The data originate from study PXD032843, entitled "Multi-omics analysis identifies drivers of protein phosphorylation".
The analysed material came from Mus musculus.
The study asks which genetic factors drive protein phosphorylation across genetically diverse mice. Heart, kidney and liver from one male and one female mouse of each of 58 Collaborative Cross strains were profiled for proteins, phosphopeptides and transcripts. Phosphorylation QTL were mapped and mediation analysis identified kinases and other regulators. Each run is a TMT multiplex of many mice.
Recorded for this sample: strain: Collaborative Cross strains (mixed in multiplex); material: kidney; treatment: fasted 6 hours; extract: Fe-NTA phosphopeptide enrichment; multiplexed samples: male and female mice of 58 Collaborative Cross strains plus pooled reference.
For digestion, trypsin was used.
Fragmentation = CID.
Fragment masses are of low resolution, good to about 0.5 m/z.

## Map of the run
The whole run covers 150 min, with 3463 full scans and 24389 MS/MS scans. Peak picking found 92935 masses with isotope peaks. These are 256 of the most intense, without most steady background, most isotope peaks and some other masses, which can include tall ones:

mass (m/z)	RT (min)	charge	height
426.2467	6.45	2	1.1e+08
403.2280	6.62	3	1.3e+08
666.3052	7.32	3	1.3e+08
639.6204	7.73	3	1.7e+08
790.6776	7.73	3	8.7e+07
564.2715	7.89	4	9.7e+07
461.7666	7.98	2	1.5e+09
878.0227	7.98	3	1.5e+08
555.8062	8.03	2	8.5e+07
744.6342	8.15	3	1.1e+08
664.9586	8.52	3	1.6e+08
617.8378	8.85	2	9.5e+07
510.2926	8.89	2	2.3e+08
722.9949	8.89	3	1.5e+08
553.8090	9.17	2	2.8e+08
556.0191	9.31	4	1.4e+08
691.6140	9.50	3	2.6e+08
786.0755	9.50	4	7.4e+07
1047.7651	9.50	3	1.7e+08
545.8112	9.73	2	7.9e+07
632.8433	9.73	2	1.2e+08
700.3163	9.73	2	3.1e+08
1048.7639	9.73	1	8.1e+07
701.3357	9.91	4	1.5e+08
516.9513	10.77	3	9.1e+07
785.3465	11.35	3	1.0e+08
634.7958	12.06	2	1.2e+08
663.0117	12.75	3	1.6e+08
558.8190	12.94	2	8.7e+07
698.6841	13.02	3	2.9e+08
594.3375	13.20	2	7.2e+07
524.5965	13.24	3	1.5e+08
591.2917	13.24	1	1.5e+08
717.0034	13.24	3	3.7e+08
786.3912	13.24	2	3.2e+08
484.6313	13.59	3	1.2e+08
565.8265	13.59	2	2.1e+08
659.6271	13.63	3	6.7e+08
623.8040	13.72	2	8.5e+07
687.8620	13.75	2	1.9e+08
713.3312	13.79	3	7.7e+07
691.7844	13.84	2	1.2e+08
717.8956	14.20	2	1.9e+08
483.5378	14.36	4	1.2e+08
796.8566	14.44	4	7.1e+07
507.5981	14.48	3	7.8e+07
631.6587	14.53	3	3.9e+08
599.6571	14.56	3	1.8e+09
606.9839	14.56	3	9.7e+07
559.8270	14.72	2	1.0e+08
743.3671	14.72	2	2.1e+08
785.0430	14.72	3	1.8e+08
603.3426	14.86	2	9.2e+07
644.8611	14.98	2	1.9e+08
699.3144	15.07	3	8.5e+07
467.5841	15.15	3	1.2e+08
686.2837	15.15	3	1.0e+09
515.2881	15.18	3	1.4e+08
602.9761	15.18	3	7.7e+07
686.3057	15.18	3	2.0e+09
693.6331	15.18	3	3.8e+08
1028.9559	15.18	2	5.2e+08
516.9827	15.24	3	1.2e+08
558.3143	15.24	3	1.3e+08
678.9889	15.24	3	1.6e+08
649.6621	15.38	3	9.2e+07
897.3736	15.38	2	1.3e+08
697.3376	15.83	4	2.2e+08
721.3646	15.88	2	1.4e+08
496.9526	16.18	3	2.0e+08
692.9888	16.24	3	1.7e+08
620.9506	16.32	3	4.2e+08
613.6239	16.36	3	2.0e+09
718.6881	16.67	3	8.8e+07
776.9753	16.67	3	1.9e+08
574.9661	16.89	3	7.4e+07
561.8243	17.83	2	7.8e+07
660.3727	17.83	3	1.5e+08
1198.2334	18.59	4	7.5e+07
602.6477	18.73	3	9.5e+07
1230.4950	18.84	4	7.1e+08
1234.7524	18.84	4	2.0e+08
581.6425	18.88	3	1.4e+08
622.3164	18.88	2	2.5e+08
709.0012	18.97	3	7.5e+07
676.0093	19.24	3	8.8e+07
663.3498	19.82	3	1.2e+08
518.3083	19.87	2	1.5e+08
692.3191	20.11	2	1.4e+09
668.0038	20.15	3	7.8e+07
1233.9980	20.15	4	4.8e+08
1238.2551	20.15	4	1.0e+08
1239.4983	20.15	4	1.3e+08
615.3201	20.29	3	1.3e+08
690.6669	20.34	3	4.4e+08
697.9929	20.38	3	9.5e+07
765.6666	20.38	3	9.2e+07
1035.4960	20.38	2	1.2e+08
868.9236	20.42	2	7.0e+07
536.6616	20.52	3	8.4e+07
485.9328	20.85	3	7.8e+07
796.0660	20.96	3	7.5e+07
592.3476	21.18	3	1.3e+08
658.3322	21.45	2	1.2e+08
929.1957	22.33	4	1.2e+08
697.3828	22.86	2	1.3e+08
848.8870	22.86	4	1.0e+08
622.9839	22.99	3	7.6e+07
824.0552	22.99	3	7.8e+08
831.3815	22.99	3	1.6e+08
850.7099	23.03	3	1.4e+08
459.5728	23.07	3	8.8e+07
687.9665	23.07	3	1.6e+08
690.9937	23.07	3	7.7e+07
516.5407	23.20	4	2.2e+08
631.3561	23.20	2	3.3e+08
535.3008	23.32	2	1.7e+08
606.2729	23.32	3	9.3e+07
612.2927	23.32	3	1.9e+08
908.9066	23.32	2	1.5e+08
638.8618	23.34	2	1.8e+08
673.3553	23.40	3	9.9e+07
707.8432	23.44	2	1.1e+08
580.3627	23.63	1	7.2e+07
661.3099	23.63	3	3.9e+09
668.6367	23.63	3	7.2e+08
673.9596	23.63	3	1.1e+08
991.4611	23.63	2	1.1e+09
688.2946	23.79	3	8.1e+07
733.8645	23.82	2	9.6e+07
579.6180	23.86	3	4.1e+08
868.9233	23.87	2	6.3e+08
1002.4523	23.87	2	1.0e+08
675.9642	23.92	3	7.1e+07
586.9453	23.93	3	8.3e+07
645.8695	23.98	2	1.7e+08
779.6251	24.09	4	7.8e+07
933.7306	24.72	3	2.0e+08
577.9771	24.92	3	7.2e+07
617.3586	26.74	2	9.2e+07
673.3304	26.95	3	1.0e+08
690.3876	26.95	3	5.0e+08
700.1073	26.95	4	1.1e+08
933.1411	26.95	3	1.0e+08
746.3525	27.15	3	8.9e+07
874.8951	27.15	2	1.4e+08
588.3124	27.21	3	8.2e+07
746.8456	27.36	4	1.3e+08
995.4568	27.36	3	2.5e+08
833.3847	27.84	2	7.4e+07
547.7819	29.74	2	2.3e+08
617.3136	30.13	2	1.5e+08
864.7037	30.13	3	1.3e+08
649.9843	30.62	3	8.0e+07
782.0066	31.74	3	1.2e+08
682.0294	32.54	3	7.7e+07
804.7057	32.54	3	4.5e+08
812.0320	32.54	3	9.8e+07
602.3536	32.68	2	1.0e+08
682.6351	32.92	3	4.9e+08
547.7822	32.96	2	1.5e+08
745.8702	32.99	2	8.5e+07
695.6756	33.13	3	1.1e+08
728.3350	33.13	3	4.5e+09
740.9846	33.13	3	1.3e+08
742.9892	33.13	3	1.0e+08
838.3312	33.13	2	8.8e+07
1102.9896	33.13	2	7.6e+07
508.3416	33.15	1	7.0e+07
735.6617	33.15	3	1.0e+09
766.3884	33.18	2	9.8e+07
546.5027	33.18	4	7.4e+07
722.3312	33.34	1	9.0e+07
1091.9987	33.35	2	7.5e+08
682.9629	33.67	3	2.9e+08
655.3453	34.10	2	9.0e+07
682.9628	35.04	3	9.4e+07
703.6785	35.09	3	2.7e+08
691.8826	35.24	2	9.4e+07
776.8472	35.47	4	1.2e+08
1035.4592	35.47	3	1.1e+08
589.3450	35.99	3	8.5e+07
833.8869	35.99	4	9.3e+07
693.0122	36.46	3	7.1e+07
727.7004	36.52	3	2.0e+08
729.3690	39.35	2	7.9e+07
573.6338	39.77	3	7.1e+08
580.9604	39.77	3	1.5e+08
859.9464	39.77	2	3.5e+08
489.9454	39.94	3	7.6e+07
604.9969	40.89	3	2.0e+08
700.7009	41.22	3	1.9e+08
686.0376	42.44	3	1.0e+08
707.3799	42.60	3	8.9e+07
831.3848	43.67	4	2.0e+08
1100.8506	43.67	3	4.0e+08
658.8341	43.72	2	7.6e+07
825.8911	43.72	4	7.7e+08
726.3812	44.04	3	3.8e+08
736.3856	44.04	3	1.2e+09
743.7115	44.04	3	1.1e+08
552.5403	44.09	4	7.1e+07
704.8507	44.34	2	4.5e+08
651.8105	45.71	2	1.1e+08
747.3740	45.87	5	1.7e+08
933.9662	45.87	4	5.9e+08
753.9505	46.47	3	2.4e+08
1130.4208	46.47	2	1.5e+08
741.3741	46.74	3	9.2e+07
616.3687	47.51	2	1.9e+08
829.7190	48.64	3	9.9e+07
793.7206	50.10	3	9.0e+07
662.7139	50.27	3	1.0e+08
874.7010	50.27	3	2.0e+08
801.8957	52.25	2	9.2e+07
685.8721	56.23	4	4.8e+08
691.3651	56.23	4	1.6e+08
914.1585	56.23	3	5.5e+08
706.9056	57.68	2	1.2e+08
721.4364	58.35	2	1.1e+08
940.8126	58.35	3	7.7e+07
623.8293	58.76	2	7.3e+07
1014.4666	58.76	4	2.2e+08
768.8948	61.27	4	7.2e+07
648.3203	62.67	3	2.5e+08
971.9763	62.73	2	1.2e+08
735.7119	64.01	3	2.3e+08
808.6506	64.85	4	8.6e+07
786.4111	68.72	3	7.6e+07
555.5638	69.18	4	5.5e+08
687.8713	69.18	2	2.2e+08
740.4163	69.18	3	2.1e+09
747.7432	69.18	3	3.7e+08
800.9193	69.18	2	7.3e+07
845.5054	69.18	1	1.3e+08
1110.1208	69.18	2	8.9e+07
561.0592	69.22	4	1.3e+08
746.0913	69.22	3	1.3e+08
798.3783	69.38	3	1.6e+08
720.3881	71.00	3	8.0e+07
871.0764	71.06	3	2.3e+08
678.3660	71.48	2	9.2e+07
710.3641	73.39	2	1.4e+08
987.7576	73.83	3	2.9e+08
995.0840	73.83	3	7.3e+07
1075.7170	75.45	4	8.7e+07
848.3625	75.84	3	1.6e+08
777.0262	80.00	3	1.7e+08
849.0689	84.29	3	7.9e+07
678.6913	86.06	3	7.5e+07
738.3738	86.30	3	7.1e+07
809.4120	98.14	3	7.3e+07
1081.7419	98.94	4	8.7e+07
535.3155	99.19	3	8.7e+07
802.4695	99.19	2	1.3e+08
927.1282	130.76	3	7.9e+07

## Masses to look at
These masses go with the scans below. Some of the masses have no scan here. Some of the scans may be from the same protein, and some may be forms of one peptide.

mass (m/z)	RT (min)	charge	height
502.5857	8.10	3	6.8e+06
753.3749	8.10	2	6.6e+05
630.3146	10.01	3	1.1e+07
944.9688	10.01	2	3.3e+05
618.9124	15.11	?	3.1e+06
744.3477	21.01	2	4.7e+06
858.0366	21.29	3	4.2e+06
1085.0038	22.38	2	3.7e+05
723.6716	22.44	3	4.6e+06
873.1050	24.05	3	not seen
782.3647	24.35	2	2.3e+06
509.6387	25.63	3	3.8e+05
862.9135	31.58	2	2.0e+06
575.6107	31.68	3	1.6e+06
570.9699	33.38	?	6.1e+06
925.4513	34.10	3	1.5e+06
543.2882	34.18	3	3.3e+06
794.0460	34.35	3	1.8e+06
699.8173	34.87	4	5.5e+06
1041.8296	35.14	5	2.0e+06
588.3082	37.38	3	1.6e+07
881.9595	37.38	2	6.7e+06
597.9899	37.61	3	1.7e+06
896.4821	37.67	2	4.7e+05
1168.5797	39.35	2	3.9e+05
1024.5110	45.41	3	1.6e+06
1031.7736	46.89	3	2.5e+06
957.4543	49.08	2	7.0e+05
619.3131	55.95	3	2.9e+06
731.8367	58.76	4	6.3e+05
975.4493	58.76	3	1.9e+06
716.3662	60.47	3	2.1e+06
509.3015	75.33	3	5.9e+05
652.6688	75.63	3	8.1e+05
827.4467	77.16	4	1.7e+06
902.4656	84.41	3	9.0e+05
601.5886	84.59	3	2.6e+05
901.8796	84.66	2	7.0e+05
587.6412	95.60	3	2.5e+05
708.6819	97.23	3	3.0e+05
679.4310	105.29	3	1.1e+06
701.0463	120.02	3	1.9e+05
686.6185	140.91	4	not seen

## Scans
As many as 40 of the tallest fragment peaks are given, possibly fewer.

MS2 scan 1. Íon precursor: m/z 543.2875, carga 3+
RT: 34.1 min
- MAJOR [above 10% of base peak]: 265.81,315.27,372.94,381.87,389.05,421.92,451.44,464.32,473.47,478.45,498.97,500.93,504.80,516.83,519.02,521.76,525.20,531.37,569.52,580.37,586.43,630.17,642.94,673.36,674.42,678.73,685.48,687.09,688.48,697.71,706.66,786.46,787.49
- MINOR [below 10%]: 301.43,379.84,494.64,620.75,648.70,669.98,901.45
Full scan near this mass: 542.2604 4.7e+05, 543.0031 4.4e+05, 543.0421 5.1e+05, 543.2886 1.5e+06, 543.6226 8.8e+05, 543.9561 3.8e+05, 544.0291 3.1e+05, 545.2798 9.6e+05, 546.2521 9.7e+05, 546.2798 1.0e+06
First choice: [TMTpro]-RS[Phospho]VDISLGGSPR
Confidence in the match: 0.99
Source protein: Pleckstrin homology domain-containing family A member 7 (Plekha7, Q3UIL6)
Peaks accounted for:
  265.81 b2-H3PO4^2+
  372.94 b4-H3PO4^2+
  421.92 b4^2+
  451.44 y9^2+
  473.47 y5
  478.45 b5^2+
  500.93 y10^2+
  521.76 b6^2+
  586.43 y6 or b9-H3PO4^2+
  630.17 b10-H3PO4^2+
  669.98 b10-H2O^2+
  673.36 y7
  674.42 y7 isotope
  678.73 b11-H3PO4^2+ or b10^2+
  786.46 y8
  787.49 y8 isotope
  901.45 y9

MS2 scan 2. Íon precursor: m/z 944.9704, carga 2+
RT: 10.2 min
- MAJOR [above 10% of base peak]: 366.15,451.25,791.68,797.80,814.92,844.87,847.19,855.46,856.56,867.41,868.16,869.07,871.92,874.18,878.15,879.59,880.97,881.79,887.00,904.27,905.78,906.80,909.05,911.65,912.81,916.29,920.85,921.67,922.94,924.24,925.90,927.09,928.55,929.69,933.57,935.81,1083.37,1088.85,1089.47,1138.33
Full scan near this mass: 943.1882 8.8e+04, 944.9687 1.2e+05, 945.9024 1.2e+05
First choice: [TMTpro]-SSHS[Phospho]GPAEATEK[TMTpro]
Confidence in the match: 0.25
Alternatives: [TMTpro]-SS[Phospho]HSGPAEATEK[TMTpro] (0.10); [TMTpro]-SSHSGPAEAT[Phospho]EK[TMTpro] (0.10); [TMTpro]-S[Phospho]SHSGPAEATEK[TMTpro] (0.10)
Source protein: C-type mannose receptor 2 (Mrc2, Q64449), if the peptide is right
Peaks accounted for under the best match:
  451.25 y1 or a2
  935.81 precursor-H2O^2+

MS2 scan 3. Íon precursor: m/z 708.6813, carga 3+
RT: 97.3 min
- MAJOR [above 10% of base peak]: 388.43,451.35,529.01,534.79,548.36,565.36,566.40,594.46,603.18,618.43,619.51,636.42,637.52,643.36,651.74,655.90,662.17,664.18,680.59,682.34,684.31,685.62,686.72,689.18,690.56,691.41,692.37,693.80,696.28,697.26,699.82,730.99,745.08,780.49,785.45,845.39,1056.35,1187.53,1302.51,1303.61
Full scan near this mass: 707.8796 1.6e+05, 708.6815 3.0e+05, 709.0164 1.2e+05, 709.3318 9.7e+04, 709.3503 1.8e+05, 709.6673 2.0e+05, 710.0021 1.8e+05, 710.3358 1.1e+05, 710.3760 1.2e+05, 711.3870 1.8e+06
First choice: [TMTpro]-ENDS[Phospho]LLMDWANK[TMTpro]
Confidence in the match: 0.99
Source protein: Transient receptor potential cation channel subfamily M member 4 (Trpm4, Q7TN37)
Peaks accounted for:
  451.35 y1
  529.01 b6^2+
  534.79 y6^2+
  548.36 b2 or y2-NH3
  565.36 y2
  566.40 y2 isotope
  594.46 b7^2+
  618.43 y3-H2O
  636.42 y3
  637.52 y3 isotope
  651.74 b8^2+
  682.34 y9-H3PO4^2+
  696.28 b9-H3PO4^2+
  745.08 b9^2+
  780.49 b10^2+
  845.39 b5-H3PO4
  1056.35 b6
  1187.53 b7
  1302.51 b8
  1303.61 b8 isotope

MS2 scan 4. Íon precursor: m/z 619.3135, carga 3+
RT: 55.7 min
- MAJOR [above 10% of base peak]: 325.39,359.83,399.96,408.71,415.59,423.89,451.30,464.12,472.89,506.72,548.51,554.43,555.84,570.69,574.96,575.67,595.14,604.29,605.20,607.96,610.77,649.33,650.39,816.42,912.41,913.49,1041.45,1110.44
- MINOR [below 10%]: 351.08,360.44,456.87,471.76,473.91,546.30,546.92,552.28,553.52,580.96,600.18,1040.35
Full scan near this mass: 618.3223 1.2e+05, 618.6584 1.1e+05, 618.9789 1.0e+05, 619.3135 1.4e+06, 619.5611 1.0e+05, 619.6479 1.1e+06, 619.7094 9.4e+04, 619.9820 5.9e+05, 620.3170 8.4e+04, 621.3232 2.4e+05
First choice: [TMTpro]-VMS[Phospho]PLQS[Phospho]PTK[TMTpro]
Confidence in the match: 0.99
Source protein: Pleckstrin homology domain-containing family A member 7 (Plekha7, Q3UIL6)
Peaks accounted for:
  325.39 y3^2+
  351.08 b4-H3PO4^2+
  359.83 y4-H3PO4^2+
  408.71 y4^2+
  423.89 y5-H3PO4^2+
  451.30 y1
  456.87 b5^2+
  471.76 b6-H3PO4^2+
  472.89 y5^2+
  552.28 y2
  595.14 b7-H2O^2+
  604.29 b3-H3PO4 or b7^2+
  649.33 y3
  650.39 y3 isotope
  816.42 y4
  912.41 b5
  1040.35 b6

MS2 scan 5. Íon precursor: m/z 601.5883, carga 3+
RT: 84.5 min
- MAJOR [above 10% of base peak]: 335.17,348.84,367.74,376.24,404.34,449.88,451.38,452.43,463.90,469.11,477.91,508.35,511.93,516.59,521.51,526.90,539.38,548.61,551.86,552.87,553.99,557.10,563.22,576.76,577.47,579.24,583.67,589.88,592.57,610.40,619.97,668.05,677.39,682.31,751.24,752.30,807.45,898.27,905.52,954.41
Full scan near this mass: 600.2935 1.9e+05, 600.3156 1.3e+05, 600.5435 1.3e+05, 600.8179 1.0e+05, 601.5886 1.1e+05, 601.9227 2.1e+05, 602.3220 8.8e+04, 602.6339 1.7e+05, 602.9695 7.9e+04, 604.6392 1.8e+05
First choice: [TMTpro]-FSAS[Phospho]QFWDDC[Carbamidomethyl]R
Confidence in the match: 0.95
Source protein: Long-chain fatty acid transport protein 2 (Slc27a2, O35488)
Peaks accounted for:
  335.17 y2
  376.24 y5^2+
  404.34 b5-H3PO4^2+
  449.88 y6^2+ or y3
  477.91 b6-H3PO4^2+
  526.90 b6^2+
  539.38 b2
  610.40 b3
  619.97 b7^2+
  677.39 b8^2+
  751.24 y5
  752.30 y5 isotope
  807.45 b5-H3PO4
  898.27 y6
  905.52 b5
  954.41 b6-H3PO4

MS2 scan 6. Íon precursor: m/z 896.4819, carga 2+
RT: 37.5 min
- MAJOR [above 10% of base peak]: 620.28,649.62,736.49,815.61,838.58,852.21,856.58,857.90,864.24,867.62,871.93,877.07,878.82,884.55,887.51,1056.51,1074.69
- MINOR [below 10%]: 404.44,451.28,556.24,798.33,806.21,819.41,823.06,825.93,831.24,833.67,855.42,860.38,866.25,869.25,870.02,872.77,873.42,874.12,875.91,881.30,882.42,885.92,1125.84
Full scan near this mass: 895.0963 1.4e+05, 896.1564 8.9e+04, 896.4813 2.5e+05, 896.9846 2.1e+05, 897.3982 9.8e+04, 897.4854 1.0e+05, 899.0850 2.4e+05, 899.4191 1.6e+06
First choice: [TMTpro]-VM[Oxidation]S[Phospho]PLQSPTK[TMTpro]
Confidence in the match: 0.99
Source protein: Pleckstrin homology domain-containing family A member 7 (Plekha7, Q3UIL6)
Peaks accounted for:
  404.44 b1
  451.28 y1
  620.28 b3-H3PO4
  649.62 y3
  736.49 y4
  798.33 b4-NH3
  815.61 b4
  864.24 y5
  887.51 precursor-H2O^2+
  1056.51 b6
  1074.69 y7

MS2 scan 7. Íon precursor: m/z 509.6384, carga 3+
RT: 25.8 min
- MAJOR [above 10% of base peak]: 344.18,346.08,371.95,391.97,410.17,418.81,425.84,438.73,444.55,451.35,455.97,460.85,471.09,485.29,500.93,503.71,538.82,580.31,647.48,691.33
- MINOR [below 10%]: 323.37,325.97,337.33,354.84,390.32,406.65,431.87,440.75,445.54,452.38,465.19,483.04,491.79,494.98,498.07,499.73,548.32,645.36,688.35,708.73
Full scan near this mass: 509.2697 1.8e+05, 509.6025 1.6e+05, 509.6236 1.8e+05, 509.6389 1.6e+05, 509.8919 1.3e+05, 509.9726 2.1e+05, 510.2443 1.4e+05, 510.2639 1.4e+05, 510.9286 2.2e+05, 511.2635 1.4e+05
First choice: [TMTpro]-SISVQQEK[TMTpro]
Confidence in the match: 0.75
Source protein: ATP synthase peripheral stalk subunit b, mitochondrial (Atp5pb, Q9CQQ7), if the peptide is right
Peaks accounted for:
  346.08 b4^2+
  354.84 y3^2+
  418.81 y4^2+
  451.35 y1
  452.38 y1 isotope
  503.71 precursor-H2O^3+
  538.82 b7^2+
  580.31 y2
  691.33 b4

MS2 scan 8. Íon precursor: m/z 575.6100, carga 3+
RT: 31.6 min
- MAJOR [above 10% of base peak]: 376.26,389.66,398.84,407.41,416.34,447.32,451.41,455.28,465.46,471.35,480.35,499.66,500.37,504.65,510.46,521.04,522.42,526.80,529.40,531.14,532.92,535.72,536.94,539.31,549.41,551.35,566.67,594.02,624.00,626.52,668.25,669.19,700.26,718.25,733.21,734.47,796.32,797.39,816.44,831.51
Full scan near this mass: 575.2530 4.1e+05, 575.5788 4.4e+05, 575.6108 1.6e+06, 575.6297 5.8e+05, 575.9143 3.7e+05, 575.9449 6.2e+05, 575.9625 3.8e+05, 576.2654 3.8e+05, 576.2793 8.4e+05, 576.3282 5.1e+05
First choice: [TMTpro]-SSS[Phospho]LGLQEYNSR
Confidence in the match: 0.45
Alternatives: [TMTpro]-SS[Phospho]SLGLQEYNSR (0.30); [TMTpro]-S[Phospho]SSLGLQEYNSR (0.20)
Source protein: Rab11 family-interacting protein 3 (Rab11fip3, Q8CHD8)
Peaks accounted for under the best match:
  376.26 y3
  398.84 y6^2+
  416.34 b6-H3PO4^2+
  455.28 y7^2+
  465.46 b6^2+
  480.35 b7-H3PO4^2+
  529.40 b7^2+
  539.31 y4
  594.02 b8^2+
  624.00 y10^2+
  626.52 b9-H3PO4^2+
  668.25 y5
  669.19 y5 isotope
  796.32 y6
  797.39 y6 isotope
  816.44 b5
  831.51 b6-H3PO4

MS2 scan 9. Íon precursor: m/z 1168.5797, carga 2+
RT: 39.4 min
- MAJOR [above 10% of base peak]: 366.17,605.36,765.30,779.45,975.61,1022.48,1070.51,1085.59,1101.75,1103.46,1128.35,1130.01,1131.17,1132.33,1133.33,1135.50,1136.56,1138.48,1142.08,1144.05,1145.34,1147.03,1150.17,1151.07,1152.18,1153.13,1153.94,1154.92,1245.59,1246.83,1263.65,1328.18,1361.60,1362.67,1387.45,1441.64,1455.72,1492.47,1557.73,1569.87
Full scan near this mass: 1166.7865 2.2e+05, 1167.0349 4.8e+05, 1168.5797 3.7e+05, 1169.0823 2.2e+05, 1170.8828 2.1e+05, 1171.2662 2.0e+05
First choice: [TMTpro]-DTEDTSS[Phospho]LGAPVSSPGK[TMTpro]
Confidence in the match: 0.40
Alternatives: [TMTpro]-DTEDTS[Phospho]SLGAPVSSPGK[TMTpro] (0.35); [TMTpro]-DTEDT[Phospho]SSLGAPVSSPGK[TMTpro] (0.15)
Source protein: Solute carrier family 52, riboflavin transporter, member 3 (Slc52a3, Q9D6X5)
Peaks accounted for under the best match:
  605.36 y3
  765.30 b4
  779.45 y5
  975.61 y7
  1022.48 b7-H3PO4
  1085.59 y9-H2O
  1135.50 b8-H3PO4
  1136.56 b8-H3PO4 isotope
  1263.65 b10-H3PO4
  1361.60 b10
  1362.67 b10 isotope
  1557.73 b12

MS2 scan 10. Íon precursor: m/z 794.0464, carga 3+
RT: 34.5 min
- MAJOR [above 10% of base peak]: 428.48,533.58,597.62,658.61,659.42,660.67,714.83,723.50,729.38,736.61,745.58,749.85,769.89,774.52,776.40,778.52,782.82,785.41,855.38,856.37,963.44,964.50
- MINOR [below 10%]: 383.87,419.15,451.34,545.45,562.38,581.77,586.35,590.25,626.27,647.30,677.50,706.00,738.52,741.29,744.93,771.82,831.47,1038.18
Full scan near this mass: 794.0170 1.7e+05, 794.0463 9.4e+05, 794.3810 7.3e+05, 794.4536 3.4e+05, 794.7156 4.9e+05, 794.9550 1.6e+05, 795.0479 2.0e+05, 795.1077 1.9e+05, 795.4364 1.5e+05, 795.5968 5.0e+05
First choice: [TMTpro]-HGSPTAPIGAGS[Phospho]PEFTEQGR
Confidence in the match: 0.90
Source protein: Pleckstrin homology domain-containing family A member 7 (Plekha7, Q3UIL6)
Peaks accounted for:
  428.48 b6^2+
  533.58 b8^2+
  545.45 y10-H3PO4^2+
  586.35 b3
  590.25 y5
  597.62 b10^2+
  626.27 b11^2+
  658.61 y12^2+
  660.67 b12-H3PO4^2+
  706.00 y13-H2O^2+
  714.83 y13^2+
  855.38 b6
  856.37 b6 isotope
  963.44 y8
  964.50 y8 isotope

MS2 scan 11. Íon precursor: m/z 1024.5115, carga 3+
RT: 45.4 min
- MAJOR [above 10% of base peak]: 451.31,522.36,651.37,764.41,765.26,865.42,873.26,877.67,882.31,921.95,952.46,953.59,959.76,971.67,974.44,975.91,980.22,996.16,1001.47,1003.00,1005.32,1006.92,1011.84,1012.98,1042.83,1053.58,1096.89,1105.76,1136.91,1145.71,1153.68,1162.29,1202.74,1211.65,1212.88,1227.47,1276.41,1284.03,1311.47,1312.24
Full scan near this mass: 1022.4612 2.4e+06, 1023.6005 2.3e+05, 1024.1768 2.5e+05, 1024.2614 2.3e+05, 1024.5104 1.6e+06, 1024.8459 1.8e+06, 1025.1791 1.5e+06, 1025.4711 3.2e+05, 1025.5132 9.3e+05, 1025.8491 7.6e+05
First choice: [TMTpro]-NQRPSSMVSETS[Phospho]TAGTTSTLEAK[TMTpro]
Confidence in the match: 0.40
Alternatives: [TMTpro]-NQRPSSMVS[Phospho]ETSTAGTTSTLEAK[TMTpro] (0.20); [TMTpro]-NQRPSSMVSETST[Phospho]AGTTSTLEAK[TMTpro] (0.15); [TMTpro]-NQRPSSMVSET[Phospho]STAGTTSTLEAK[TMTpro] (0.15)
Source protein: Pleckstrin homology domain-containing family A member 7 (Plekha7, Q3UIL6)
Peaks accounted for under the best match:
  451.31 y1
  522.36 y2
  651.37 y3
  764.41 y4
  765.26 y4 isotope
  865.42 y5
  921.95 b14-H2O^2+
  952.46 y6
  953.59 y6 isotope
  959.76 b15^2+
  974.44 b6
  1011.84 b17-H3PO4^2+
  1053.58 y7
  1105.76 b19-H3PO4^2+
  1136.91 y19^2+
  1145.71 b19-H2O^2+
  1162.29 b20-H3PO4^2+
  1211.65 y9
  1311.47 b22^2+

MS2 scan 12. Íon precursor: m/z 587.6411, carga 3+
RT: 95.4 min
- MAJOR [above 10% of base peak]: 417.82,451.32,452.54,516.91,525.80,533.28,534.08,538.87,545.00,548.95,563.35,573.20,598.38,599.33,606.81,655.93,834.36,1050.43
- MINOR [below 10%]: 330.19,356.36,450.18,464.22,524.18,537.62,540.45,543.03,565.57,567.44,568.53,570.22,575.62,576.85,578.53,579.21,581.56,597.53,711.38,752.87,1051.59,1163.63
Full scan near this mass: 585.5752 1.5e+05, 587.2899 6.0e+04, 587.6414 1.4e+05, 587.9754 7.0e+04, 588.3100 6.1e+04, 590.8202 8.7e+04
First choice: [TMTpro]-NS[Phospho]TFSELFK[TMTpro]
Confidence in the match: 0.70
Alternatives: [TMTpro]-NST[Phospho]FSELFK[TMTpro] (0.25)
Source protein: Transketolase (Tkt, P40142)
Peaks accounted for under the best match:
  356.36 y3^2+
  417.82 b4^2+
  451.32 y1
  464.22 y5^2+
  516.91 b6-H2O^2+
  525.80 b6^2+
  533.28 b7-H3PO4^2+
  573.20 b7-H2O^2+
  598.38 y2
  599.33 y2 isotope
  606.81 b8-H3PO4^2+
  655.93 b8^2+
  711.38 y3
  834.36 b4
  1050.43 b6
  1051.59 b6 isotope
  1163.63 b7

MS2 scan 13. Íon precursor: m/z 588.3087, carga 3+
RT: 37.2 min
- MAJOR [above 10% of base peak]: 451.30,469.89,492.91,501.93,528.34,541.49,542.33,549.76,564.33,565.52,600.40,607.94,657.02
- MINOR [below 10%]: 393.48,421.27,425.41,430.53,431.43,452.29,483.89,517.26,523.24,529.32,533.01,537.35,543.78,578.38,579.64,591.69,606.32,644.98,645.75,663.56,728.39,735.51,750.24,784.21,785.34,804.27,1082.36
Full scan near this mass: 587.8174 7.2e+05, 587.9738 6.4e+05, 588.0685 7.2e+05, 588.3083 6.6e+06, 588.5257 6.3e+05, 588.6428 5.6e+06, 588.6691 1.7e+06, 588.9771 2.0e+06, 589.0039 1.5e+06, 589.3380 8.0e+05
First choice: [TMTpro]-DGEES[Phospho]PTVLK[TMTpro]
Confidence in the match: 0.98
Source protein: Organic cation/carnitine transporter 2 (Slc22a5, Q9Z0E8)
Peaks accounted for:
  451.30 y1
  452.29 y1 isotope
  501.93 b7-H3PO4^2+
  564.33 y2
  565.52 y2 isotope
  578.38 a3
  579.64 y7^2+
  600.40 b8^2+
  606.32 b3
  607.94 b9-H3PO4^2+
  657.02 b9^2+
  735.51 b4
  804.27 b5-H3PO4
  1082.36 b7-H2O

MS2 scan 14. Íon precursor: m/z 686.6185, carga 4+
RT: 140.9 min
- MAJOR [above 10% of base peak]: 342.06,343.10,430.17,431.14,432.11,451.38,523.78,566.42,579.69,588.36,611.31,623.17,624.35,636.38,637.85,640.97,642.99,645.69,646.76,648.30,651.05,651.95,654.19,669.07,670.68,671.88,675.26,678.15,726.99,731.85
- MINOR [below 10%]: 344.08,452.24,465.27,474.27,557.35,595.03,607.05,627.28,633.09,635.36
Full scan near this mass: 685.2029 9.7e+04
First choice: [TMTpro]-SLQDIIAILGM[Oxidation]DELSEEDK[TMTpro]
Confidence in the match: 0.40
Source protein: ATP synthase F(1) complex catalytic subunit beta, mitochondrial (Atp5f1b, P56480), if the peptide is right
Peaks accounted for:
  451.38 y1
  566.42 y2
  636.38 b9^2+

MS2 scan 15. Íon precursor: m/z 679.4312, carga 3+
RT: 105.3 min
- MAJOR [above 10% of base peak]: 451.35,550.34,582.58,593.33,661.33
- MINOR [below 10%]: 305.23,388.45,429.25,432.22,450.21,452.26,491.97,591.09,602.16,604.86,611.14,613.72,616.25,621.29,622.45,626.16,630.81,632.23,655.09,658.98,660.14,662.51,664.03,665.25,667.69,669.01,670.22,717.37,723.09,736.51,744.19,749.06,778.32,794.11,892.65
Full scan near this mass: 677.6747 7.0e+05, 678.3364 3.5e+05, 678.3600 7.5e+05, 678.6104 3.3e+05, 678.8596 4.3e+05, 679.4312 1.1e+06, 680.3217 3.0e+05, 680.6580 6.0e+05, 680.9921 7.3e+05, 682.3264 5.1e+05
First choice: unknown

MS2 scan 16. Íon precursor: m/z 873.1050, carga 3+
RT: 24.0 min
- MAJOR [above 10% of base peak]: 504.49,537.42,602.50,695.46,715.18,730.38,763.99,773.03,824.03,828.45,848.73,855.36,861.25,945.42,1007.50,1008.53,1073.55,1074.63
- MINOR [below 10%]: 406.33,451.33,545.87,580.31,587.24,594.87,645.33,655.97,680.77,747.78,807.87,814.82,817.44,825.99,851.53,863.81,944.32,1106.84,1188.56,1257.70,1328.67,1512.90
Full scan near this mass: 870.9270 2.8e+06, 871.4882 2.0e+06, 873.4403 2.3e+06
First choice: [TMTpro]-TPVQSQQPSATT[Phospho]PSGADEK[TMTpro]
Confidence in the match: 0.98
Source protein: 26S proteasome non-ATPase regulatory subunit 2 (Psmd2, Q8VDM4)
Peaks accounted for:
  406.33 b1
  451.33 y1
  504.49 y7^2+
  537.42 b7^2+
  545.87 y8-H3PO4^2+
  580.31 y2
  594.87 y8^2+
  645.33 y9^2+
  655.97 b10-H2O^2+
  680.77 y10^2+
  695.46 y3
  715.18 b11^2+ or y11-H2O^2+
  730.38 b4
  763.99 y12-H2O^2+
  773.03 y12^2+
  817.44 b5
  848.73 b14-H3PO4^2+
  944.32 y15^2+
  945.42 b6
  1007.50 y7
  1073.55 b7
  1074.63 b7 isotope
  1106.84 y18^2+
  1188.56 y8
  1257.70 b9
  1328.67 b10
  1512.90 b12-H3PO4

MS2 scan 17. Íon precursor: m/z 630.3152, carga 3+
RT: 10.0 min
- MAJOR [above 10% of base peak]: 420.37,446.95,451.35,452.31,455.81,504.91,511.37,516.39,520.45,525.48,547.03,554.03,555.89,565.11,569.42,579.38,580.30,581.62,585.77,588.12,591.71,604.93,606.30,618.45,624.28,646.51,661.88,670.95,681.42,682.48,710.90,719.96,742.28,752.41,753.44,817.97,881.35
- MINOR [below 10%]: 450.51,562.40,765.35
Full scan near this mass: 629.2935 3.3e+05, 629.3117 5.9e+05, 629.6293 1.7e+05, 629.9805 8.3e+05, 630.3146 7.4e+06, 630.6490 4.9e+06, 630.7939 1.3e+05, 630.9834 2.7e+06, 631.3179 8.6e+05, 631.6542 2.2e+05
First choice: [TMTpro]-SS[Phospho]HSGPAEATEK[TMTpro]
Confidence in the match: 0.50
Alternatives: [TMTpro]-S[Phospho]SHSGPAEATEK[TMTpro] (0.25); [TMTpro]-SSHS[Phospho]GPAEATEK[TMTpro] (0.20)
Source protein: C-type mannose receptor 2 (Mrc2, Q64449)
Peaks accounted for under the best match:
  420.37 b6-H3PO4^2+
  451.35 y1
  452.31 y1 isotope
  455.81 b7-H3PO4^2+
  504.91 b7^2+
  516.39 y7-H2O^2+
  520.45 b8-H3PO4^2+
  525.48 y7^2+
  554.03 y8^2+
  555.89 b9-H3PO4^2+
  569.42 b8^2+
  580.30 y2
  604.93 b9^2+
  606.30 b10-H3PO4^2+
  624.28 precursor-H2O^3+
  670.95 b11-H3PO4^2+
  681.42 y3
  682.48 y3 isotope
  710.90 b11-H2O^2+
  719.96 b11^2+
  742.28 b5-H3PO4
  752.41 y4
  753.44 y4 isotope
  765.35 b4-H2O
  881.35 y5

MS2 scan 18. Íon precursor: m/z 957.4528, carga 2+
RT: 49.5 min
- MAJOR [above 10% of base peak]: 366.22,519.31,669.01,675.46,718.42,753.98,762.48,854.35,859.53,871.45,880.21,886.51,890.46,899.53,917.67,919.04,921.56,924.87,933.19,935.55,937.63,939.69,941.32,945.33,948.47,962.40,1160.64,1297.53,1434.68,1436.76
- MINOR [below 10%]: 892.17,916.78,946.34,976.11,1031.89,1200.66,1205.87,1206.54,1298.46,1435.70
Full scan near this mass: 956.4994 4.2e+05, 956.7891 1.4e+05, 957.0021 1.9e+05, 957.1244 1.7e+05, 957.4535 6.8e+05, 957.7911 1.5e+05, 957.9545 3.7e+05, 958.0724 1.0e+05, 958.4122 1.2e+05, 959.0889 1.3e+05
First choice: [TMTpro]-VDGVSAEPTPES[Phospho]WR
Confidence in the match: 0.80
Alternatives: [TMTpro]-VDGVSAEPT[Phospho]PESWR (0.05)
Source protein: Long-chain fatty acid transport protein 2 (Slc27a2, O35488)
Peaks accounted for under the best match:
  519.31 b2
  675.46 b4
  762.48 b5
  854.35 y7-H3PO4
  948.47 precursor-H2O^2+
  962.40 b7
  1160.64 b9
  1297.53 y12-H3PO4
  1298.46 y12-H3PO4 isotope

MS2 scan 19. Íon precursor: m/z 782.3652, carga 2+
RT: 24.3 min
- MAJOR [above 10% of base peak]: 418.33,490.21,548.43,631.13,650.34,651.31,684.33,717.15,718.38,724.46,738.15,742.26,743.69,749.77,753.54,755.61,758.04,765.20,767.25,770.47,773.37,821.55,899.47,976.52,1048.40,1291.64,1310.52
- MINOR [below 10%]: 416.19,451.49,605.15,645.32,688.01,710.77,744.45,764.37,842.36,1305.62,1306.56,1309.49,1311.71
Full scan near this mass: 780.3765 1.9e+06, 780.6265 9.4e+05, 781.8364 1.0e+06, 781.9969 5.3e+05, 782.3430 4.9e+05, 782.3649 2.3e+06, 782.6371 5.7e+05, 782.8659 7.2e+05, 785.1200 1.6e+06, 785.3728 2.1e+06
First choice: [TMTpro]-LSAS[Phospho]SEDISDR
Confidence in the match: 0.70
Alternatives: [TMTpro]-LS[Phospho]ASSEDISDR (0.20); [TMTpro]-LSASS[Phospho]EDISDR (0.05)
Source protein: Mitogen-activated protein kinase kinase kinase 1 (Map3k1, P53349)
Peaks accounted for under the best match:
  418.33 b1
  490.21 y4
  548.43 a3
  605.15 y5
  645.32 b4-H3PO4
  743.69 b4
  773.37 precursor-H2O^2+
  821.55 y7
  976.52 b7-H3PO4
  1048.40 y10-H3PO4
  1291.64 b10-H3PO4

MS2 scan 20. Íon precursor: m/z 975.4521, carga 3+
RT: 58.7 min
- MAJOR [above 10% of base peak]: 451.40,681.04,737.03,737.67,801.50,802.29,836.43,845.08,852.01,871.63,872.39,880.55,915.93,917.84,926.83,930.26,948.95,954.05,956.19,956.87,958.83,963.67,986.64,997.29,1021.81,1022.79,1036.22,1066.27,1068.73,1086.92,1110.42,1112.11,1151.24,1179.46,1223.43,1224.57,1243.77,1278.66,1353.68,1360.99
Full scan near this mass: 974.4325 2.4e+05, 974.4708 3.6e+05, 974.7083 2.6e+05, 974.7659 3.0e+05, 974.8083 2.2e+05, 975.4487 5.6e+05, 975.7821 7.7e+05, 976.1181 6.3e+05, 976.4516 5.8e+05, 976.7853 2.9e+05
First choice: [TMTpro]-EC[Carbamidomethyl]EEEEIHIQSAVLAEEGQS[Phospho]PR
Confidence in the match: 0.99
Source protein: Utrophin (Utrn, E9Q6R7)
Peaks accounted for:
  681.04 b8^2+
  737.67 b9^2+
  801.50 b10^2+
  845.08 b11^2+
  880.55 b12^2+
  930.26 b13^2+
  986.64 b14^2+
  1021.81 b15^2+
  1066.27 y9
  1086.92 b16^2+
  1110.42 b6
  1151.24 b17^2+
  1179.46 b18^2+
  1223.43 b7
  1224.57 b7 isotope
  1243.77 b19^2+
  1353.68 y13-H3PO4

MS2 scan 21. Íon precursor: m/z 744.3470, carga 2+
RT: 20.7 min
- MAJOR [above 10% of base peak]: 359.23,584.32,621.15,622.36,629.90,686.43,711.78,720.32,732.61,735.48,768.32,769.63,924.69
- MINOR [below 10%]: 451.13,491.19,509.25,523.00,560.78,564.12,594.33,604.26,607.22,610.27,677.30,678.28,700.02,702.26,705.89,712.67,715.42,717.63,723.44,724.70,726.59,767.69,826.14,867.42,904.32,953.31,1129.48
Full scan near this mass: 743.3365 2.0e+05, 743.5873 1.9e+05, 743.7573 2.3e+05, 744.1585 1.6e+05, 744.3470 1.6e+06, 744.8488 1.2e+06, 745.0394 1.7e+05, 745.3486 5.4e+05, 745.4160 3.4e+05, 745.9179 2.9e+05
First choice: [Acetyl]-AS[Phospho]SPVGVPSPQPSR
Confidence in the match: 0.55
Alternatives: [Acetyl]-ASS[Phospho]PVGVPSPQPSR (0.45)
Source protein: Serine/threonine-protein kinase Sgk2 (Sgk2, Q9QZS5)
Peaks accounted for under the best match:
  359.23 y3
  560.78 y11^2+
  564.12 b5
  584.32 y5
  621.15 b6
  622.36 b7-H3PO4
  702.26 b7-H2O
  720.32 b7
  735.48 precursor-H2O^2+
  768.32 y7
  867.42 y8
  904.32 b9
  924.69 y9
  1129.48 b11

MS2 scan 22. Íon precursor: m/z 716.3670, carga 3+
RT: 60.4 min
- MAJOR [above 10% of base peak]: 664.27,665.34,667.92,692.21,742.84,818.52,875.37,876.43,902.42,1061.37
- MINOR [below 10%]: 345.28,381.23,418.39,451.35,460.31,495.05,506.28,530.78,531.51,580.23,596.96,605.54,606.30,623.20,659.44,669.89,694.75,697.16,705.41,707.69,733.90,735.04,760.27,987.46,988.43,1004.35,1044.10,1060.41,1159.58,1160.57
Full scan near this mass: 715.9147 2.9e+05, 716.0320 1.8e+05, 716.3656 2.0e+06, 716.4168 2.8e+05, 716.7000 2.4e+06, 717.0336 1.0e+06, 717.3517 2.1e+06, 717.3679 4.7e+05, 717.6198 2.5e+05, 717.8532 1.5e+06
First choice: [TMTpro]-IMDPNIVGNEHYDVAR
Confidence in the match: 0.99
Source protein: ATP synthase F(1) complex catalytic subunit beta, mitochondrial (Atp5f1b, P56480)
Peaks accounted for:
  345.28 y3
  418.39 b1
  460.31 y4
  495.05 b6^2+ or y13^3+
  530.78 y9^2+
  580.23 y10^2+
  623.20 y5
  664.27 b3
  665.34 b3 isotope
  742.84 y13^2+
  760.27 y6
  875.37 b5
  876.43 b5 isotope
  902.42 b13^2+
  1060.41 y9
  1159.58 y10

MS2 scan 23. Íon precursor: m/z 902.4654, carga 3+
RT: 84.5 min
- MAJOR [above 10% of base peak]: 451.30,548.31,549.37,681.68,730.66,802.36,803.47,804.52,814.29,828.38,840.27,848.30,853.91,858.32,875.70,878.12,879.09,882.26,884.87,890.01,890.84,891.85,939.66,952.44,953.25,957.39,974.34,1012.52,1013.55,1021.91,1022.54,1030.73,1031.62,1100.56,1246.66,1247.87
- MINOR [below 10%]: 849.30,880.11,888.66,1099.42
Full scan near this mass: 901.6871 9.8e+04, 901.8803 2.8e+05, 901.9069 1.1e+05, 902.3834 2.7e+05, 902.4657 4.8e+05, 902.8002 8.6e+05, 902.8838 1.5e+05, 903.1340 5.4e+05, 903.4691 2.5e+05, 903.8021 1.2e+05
First choice: [TMTpro]-QGPSQPLSFPENYQS[Phospho]LPK[TMTpro]
Confidence in the match: 0.98
Source protein: Pleckstrin homology domain-containing family A member 7 (Plekha7, Q3UIL6)
Peaks accounted for:
  451.30 y1
  548.31 y2
  549.37 y2 isotope
  730.66 y9^2+
  802.36 b5
  828.38 y4
  875.70 b13^2+
  939.66 b14^2+
  952.44 y13^2+
  1012.52 b7
  1013.55 b7 isotope
  1030.73 b16-H3PO4^2+
  1099.42 b8 or y16-H2O^2+
  1246.66 b9

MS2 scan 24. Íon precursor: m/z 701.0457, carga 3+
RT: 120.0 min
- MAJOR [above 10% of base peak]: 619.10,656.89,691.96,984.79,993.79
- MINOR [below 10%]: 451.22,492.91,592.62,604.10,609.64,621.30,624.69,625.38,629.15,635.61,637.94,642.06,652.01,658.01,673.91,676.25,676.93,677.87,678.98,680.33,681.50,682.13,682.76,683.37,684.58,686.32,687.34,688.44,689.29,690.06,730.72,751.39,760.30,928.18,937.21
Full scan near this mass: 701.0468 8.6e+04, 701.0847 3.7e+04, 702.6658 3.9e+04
First choice: [TMTpro]-IQDPLLQAVT[Phospho]PNPTLP
Confidence in the match: 0.55
Source protein: tRNA (guanine-N(7)-)-methyltransferase (Mettl1, Q9Z120), if the peptide is right
Peaks accounted for:
  642.06 b9^2+
  683.37 b10-H3PO4^2+
  928.18 b14-H2O^2+
  984.79 b6 or b15-H2O^2+
  993.79 b15^2+

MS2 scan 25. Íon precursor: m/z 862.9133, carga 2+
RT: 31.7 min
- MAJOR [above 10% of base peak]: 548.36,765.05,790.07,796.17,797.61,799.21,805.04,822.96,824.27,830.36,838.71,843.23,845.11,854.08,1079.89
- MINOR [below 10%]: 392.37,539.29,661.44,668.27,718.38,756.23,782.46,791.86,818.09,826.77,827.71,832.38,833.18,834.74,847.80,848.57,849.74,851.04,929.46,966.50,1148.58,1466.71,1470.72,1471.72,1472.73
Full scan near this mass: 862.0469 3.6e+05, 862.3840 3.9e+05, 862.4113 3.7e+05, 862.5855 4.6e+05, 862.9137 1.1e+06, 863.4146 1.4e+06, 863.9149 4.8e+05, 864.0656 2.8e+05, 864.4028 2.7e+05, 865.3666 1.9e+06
First choice: [TMTpro]-SSS[Phospho]LGLQEYNSR
Confidence in the match: 0.75
Alternatives: [TMTpro]-SS[Phospho]SLGLQEYNSR (0.15)
Source protein: Rab11 family-interacting protein 3 (Rab11fip3, Q8CHD8)
Peaks accounted for under the best match:
  392.37 b1
  539.29 y4
  548.36 b3-H3PO4
  661.44 b4-H3PO4
  668.27 y5
  718.38 b5-H3PO4
  796.17 y6
  854.08 precursor-H2O^2+
  929.46 b6
  966.50 y8
  1148.58 y10-H3PO4

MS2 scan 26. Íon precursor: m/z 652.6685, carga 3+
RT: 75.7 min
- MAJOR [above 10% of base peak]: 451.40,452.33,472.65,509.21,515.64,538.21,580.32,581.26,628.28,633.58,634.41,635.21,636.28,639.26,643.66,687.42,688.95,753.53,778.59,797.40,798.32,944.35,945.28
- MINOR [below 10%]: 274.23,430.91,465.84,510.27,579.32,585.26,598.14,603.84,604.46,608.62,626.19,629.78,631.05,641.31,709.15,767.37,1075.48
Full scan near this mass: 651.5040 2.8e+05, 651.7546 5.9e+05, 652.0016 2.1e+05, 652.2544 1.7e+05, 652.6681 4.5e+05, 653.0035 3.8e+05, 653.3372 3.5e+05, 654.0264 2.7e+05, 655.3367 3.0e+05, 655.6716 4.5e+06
First choice: [TMTpro]-DTLYFMDDAEK[TMTpro]
Confidence in the match: 0.99
Source protein: Long-chain fatty acid transport protein 2 (Slc27a2, O35488)
Peaks accounted for:
  451.40 y1
  452.33 y1 isotope
  472.65 b5^2+
  538.21 b6^2+
  580.32 y2
  581.26 y2 isotope
  688.95 b9^2+
  753.53 b10^2+
  797.40 b4
  798.32 b4 isotope
  944.35 b5
  945.28 b5 isotope
  1075.48 b6

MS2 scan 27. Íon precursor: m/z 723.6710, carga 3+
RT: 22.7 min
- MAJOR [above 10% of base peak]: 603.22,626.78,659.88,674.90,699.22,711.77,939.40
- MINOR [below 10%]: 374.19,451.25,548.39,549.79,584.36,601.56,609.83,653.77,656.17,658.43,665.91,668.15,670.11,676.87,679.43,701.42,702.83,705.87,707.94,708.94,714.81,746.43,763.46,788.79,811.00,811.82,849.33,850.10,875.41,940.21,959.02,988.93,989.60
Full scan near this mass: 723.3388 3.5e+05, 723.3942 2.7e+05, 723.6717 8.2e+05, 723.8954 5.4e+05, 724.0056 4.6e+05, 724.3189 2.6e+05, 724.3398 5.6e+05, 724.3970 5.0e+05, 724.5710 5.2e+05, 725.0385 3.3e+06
First choice: [TMTpro]-S[Phospho]PPK[TMTpro]S[Phospho]PEEEGAVSS
Confidence in the match: 0.99
Source protein: Serine/arginine-rich splicing factor 2 (Srsf2, Q62093)
Peaks accounted for:
  584.36 b5-H3PO4^2+
  746.43 b7^2+
  811.00 b8^2+
  875.41 b9^2+
  939.40 b11^2+
  988.93 b12^2+

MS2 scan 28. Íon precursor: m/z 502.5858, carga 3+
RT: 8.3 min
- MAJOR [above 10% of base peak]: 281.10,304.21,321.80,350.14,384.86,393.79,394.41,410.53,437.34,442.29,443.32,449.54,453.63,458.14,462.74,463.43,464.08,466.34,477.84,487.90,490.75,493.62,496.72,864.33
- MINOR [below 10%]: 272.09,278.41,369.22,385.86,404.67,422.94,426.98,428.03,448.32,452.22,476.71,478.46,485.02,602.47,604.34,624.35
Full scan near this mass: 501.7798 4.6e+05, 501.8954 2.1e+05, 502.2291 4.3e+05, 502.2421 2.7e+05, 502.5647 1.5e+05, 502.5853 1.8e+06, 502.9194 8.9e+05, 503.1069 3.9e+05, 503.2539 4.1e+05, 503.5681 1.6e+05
First choice: [TMTpro]-HLSGSSS[Phospho]PPPR
Confidence in the match: 0.85
Alternatives: [TMTpro]-HLSGSS[Phospho]SPPPR (0.10)
Source protein: Pleckstrin homology domain-containing family A member 7 (Plekha7, Q3UIL6)
Peaks accounted for under the best match:
  272.09 y2
  278.41 b2^2+
  321.80 b3^2+
  350.14 b4^2+
  369.22 y3
  384.86 b5-H2O^2+
  393.79 b5^2+
  404.67 y7^2+
  437.34 b6^2+
  442.29 b1
  448.32 y4-H2O
  466.34 y4
  496.72 precursor-H2O^3+
  624.35 b3-H2O
  864.33 y8

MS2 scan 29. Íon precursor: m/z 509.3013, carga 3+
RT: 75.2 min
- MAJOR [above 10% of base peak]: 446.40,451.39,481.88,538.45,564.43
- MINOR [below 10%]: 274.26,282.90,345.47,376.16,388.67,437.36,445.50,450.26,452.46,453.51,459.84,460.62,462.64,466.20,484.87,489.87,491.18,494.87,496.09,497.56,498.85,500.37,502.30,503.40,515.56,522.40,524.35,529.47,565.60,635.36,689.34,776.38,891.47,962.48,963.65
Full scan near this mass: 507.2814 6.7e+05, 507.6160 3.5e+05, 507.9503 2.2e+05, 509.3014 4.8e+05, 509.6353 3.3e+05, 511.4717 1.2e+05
First choice: [TMTpro]-MTPEQALK[TMTpro]
Confidence in the match: 0.85
Source protein: Dual specificity tyrosine-phosphorylation-regulated kinase 4 (Dyrk4, Q8BI55)
Peaks accounted for:
  282.90 y2^2+
  437.36 b5-H2O^2+
  446.40 b5^2+
  451.39 y1
  452.46 y1 isotope
  481.88 b6^2+
  529.47 b7-H2O^2+
  538.45 b7^2+
  564.43 y2
  565.60 y2 isotope
  635.36 y3
  891.47 b5
  962.48 b6
  963.65 b6 isotope

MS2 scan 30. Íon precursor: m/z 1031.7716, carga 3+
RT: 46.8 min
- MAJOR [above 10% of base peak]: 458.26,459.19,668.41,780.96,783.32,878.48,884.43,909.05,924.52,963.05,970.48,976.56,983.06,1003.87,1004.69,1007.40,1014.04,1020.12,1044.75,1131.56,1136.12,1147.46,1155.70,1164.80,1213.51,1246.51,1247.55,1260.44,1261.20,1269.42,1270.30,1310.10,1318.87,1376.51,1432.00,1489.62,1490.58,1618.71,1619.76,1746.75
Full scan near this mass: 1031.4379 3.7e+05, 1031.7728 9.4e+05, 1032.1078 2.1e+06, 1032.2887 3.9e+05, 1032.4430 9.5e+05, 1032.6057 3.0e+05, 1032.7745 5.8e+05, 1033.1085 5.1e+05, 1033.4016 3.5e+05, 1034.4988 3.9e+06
First choice: [TMTpro]-ESEEVS[Phospho]DSELEQTDSC[Carbamidomethyl]TDPLPEGR
Confidence in the match: 0.55
Alternatives: [TMTpro]-ESEEVSDS[Phospho]ELEQTDSC[Carbamidomethyl]TDPLPEGR (0.30); [TMTpro]-ES[Phospho]EEVSDSELEQTDSC[Carbamidomethyl]TDPLPEGR (0.10)
Source protein: Poly(A)-specific ribonuclease PARN (Parn, Q8VDG3)
Peaks accounted for under the best match:
  458.26 y4
  459.19 y4 isotope
  668.41 y6
  783.32 y7
  878.48 b5
  884.43 y8
  976.56 b15-H3PO4^2+
  1131.56 y10
  1164.80 b18-H3PO4^2+
  1246.51 y11
  1318.87 b20^2+
  1376.51 b9
  1432.00 b22^2+
  1489.62 b10
  1490.58 b10 isotope
  1618.71 b11
  1619.76 b11 isotope
  1746.75 b12

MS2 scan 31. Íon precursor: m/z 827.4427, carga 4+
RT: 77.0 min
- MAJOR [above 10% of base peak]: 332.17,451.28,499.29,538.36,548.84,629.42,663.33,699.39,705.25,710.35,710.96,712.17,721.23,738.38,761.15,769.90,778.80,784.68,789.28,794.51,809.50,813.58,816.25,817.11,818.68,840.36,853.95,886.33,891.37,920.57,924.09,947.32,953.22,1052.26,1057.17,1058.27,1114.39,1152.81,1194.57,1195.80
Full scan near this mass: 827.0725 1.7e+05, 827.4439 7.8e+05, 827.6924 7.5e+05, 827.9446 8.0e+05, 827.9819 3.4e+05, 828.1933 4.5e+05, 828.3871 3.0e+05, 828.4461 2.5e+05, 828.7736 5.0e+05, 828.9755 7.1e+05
First choice: [TMTpro]-TSAAS[Phospho]PPVVPSAEQPRPIVEEELSK[TMTpro]
Confidence in the match: 0.45
Alternatives: [TMTpro]-TS[Phospho]AASPPVVPSAEQPRPIVEEELSK[TMTpro] (0.10)
Source protein: Protein phosphatase inhibitor 2 (Ppp1r2, Q9DCL8), if the peptide is right
Peaks accounted for under the best match:
  451.28 y1
  538.36 y2
  705.25 y16^3+
  738.38 y17^3+
  853.95 b14^2+ or b15-H3PO4^2+
  1057.17 y16^2+
  1194.57 b9

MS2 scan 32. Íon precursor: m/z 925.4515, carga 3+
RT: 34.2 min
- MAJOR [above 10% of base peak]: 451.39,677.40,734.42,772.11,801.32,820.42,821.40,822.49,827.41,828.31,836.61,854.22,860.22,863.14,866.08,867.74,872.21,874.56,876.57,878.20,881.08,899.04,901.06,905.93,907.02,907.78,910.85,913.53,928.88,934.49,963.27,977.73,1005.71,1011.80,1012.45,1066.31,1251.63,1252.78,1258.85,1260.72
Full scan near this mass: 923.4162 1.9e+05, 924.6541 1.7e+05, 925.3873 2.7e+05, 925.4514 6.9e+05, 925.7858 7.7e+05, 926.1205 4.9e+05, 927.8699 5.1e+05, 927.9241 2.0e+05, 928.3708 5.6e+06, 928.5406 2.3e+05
First choice: [TMTpro]-ATS[Phospho]AETVESENHEALSGPEK[TMTpro]
Confidence in the match: 0.45
Alternatives: [TMTpro]-ATSAET[Phospho]VESENHEALSGPEK[TMTpro] (0.25); [TMTpro]-AT[Phospho]SAETVESENHEALSGPEK[TMTpro] (0.20); [TMTpro]-ATSAETVES[Phospho]ENHEALSGPEK[TMTpro] (0.05)
Source protein: Ubiquitin carboxyl-terminal hydrolase MINDY-1 (Mindy1, Q76LS9)
Peaks accounted for under the best match:
  451.39 y1
  677.40 y3
  734.42 y4
  772.11 b12-H3PO4^2+
  801.32 y12^2+
  821.40 y5
  822.49 y5 isotope
  836.61 b13-H3PO4^2+
  866.08 y13^2+
  872.21 b14-H3PO4^2+
  876.57 b13-H2O^2+
  928.88 b15-H3PO4^2+
  934.49 y6
  977.73 b15^2+
  1005.71 y7
  1012.45 b16-NH3^2+ or b16-H2O^2+
  1066.31 y17^2+
  1260.72 b9

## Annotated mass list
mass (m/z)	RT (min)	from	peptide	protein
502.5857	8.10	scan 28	[TMTpro]-HLSGSSS[Phospho]PPPR (site uncertain)	Plekha7
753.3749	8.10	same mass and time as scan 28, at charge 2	[TMTpro]-HLSGSSS[Phospho]PPPR (site uncertain)	Plekha7
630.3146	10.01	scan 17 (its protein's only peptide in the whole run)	[TMTpro]-SS[Phospho]HSGPAEATEK[TMTpro] (site uncertain)	Mrc2 (rests on one peptide)
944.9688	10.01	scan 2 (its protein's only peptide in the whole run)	[TMTpro]-SSHS[Phospho]GPAEATEK[TMTpro] (only a guess)	Mrc2, if the peptide is right (rests on one peptide)
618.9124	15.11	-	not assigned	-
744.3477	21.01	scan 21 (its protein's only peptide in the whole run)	[Acetyl]-AS[Phospho]SPVGVPSPQPSR (site uncertain)	Sgk2 (rests on one peptide)
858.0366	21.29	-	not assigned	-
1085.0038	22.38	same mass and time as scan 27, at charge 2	[TMTpro]-S[Phospho]PPK[TMTpro]S[Phospho]PEEEGAVSS	Srsf2
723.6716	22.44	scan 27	[TMTpro]-S[Phospho]PPK[TMTpro]S[Phospho]PEEEGAVSS	Srsf2
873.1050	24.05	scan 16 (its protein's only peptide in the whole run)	[TMTpro]-TPVQSQQPSATT[Phospho]PSGADEK[TMTpro]	Psmd2 (rests on one peptide)
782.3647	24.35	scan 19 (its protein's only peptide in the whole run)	[TMTpro]-LSAS[Phospho]SEDISDR (site uncertain)	Map3k1 (rests on one peptide)
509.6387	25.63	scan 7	[TMTpro]-SISVQQEK[TMTpro] (uncertain)	Atp5pb, if the peptide is right
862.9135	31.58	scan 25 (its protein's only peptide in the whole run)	[TMTpro]-SSS[Phospho]LGLQEYNSR (site uncertain)	Rab11fip3 (rests on one peptide)
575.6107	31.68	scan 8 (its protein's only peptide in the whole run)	[TMTpro]-SSS[Phospho]LGLQEYNSR (site uncertain)	Rab11fip3 (rests on one peptide)
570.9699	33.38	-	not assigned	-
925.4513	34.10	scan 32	[TMTpro]-ATS[Phospho]AETVESENHEALSGPEK[TMTpro] (site uncertain)	Mindy1
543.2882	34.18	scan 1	[TMTpro]-RS[Phospho]VDISLGGSPR	Plekha7
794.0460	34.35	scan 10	[TMTpro]-HGSPTAPIGAGS[Phospho]PEFTEQGR	Plekha7
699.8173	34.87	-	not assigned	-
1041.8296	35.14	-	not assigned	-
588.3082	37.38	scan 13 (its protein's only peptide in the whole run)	[TMTpro]-DGEES[Phospho]PTVLK[TMTpro]	Slc22a5 (rests on one peptide)
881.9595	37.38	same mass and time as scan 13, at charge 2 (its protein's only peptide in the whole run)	[TMTpro]-DGEES[Phospho]PTVLK[TMTpro]	Slc22a5 (rests on one peptide)
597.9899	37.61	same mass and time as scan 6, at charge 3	[TMTpro]-VM[Oxidation]S[Phospho]PLQSPTK[TMTpro]	Plekha7
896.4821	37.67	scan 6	[TMTpro]-VM[Oxidation]S[Phospho]PLQSPTK[TMTpro]	Plekha7
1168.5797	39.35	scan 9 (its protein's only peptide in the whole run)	[TMTpro]-DTEDTSS[Phospho]LGAPVSSPGK[TMTpro] (site uncertain)	Slc52a3 (rests on one peptide)
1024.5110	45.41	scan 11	[TMTpro]-NQRPSSMVSETS[Phospho]TAGTTSTLEAK[TMTpro] (site uncertain)	Plekha7
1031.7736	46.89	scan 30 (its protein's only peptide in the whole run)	[TMTpro]-ESEEVS[Phospho]DSELEQTDSC[Carbamidomethyl]TDPLPEGR (site uncertain)	Parn (rests on one peptide)
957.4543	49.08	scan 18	[TMTpro]-VDGVSAEPTPES[Phospho]WR (site uncertain)	Slc27a2
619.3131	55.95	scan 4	[TMTpro]-VMS[Phospho]PLQS[Phospho]PTK[TMTpro]	Plekha7
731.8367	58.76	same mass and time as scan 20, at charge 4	[TMTpro]-EC[Carbamidomethyl]EEEEIHIQSAVLAEEGQS[Phospho]PR	Utrn
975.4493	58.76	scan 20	[TMTpro]-EC[Carbamidomethyl]EEEEIHIQSAVLAEEGQS[Phospho]PR	Utrn
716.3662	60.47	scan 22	[TMTpro]-IMDPNIVGNEHYDVAR	Atp5f1b
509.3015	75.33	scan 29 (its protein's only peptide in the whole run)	[TMTpro]-MTPEQALK[TMTpro]	Dyrk4 (rests on one peptide)
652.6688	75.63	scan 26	[TMTpro]-DTLYFMDDAEK[TMTpro]	Slc27a2
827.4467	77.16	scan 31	[TMTpro]-TSAAS[Phospho]PPVVPSAEQPRPIVEEELSK[TMTpro] (only a guess)	Ppp1r2, if the peptide is right
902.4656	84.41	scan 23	[TMTpro]-QGPSQPLSFPENYQS[Phospho]LPK[TMTpro]	Plekha7
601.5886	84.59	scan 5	[TMTpro]-FSAS[Phospho]QFWDDC[Carbamidomethyl]R	Slc27a2
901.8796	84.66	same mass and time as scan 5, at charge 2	[TMTpro]-FSAS[Phospho]QFWDDC[Carbamidomethyl]R	Slc27a2
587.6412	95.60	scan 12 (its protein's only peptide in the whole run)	[TMTpro]-NS[Phospho]TFSELFK[TMTpro] (site uncertain)	Tkt (rests on one peptide)
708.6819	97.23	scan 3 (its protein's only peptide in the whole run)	[TMTpro]-ENDS[Phospho]LLMDWANK[TMTpro]	Trpm4 (rests on one peptide)
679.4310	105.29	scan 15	not assigned	-
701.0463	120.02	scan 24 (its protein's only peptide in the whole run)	[TMTpro]-IQDPLLQAVT[Phospho]PNPTLP (uncertain)	Mettl1, if the peptide is right (rests on one peptide)
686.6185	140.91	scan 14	[TMTpro]-SLQDIIAILGM[Oxidation]DELSEEDK[TMTpro] (only a guess)	Atp5f1b, if the peptide is right

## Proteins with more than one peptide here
- Scans 1, 4, 6, 10, 11, 23 and 28: 6 peptides of Pleckstrin homology domain-containing family A member 7 (Plekha7, Q3UIL6). These scans cover residues 112-134, 455-472, 476-486, 531-550, 600-611 and 898-907 of its 1118 residues.
- Scans 5, 18 and 26: 3 peptides of Long-chain fatty acid transport protein 2 (Slc27a2, O35488). These scans cover residues 198-211, 292-302 and 590-600 of its 620 residues.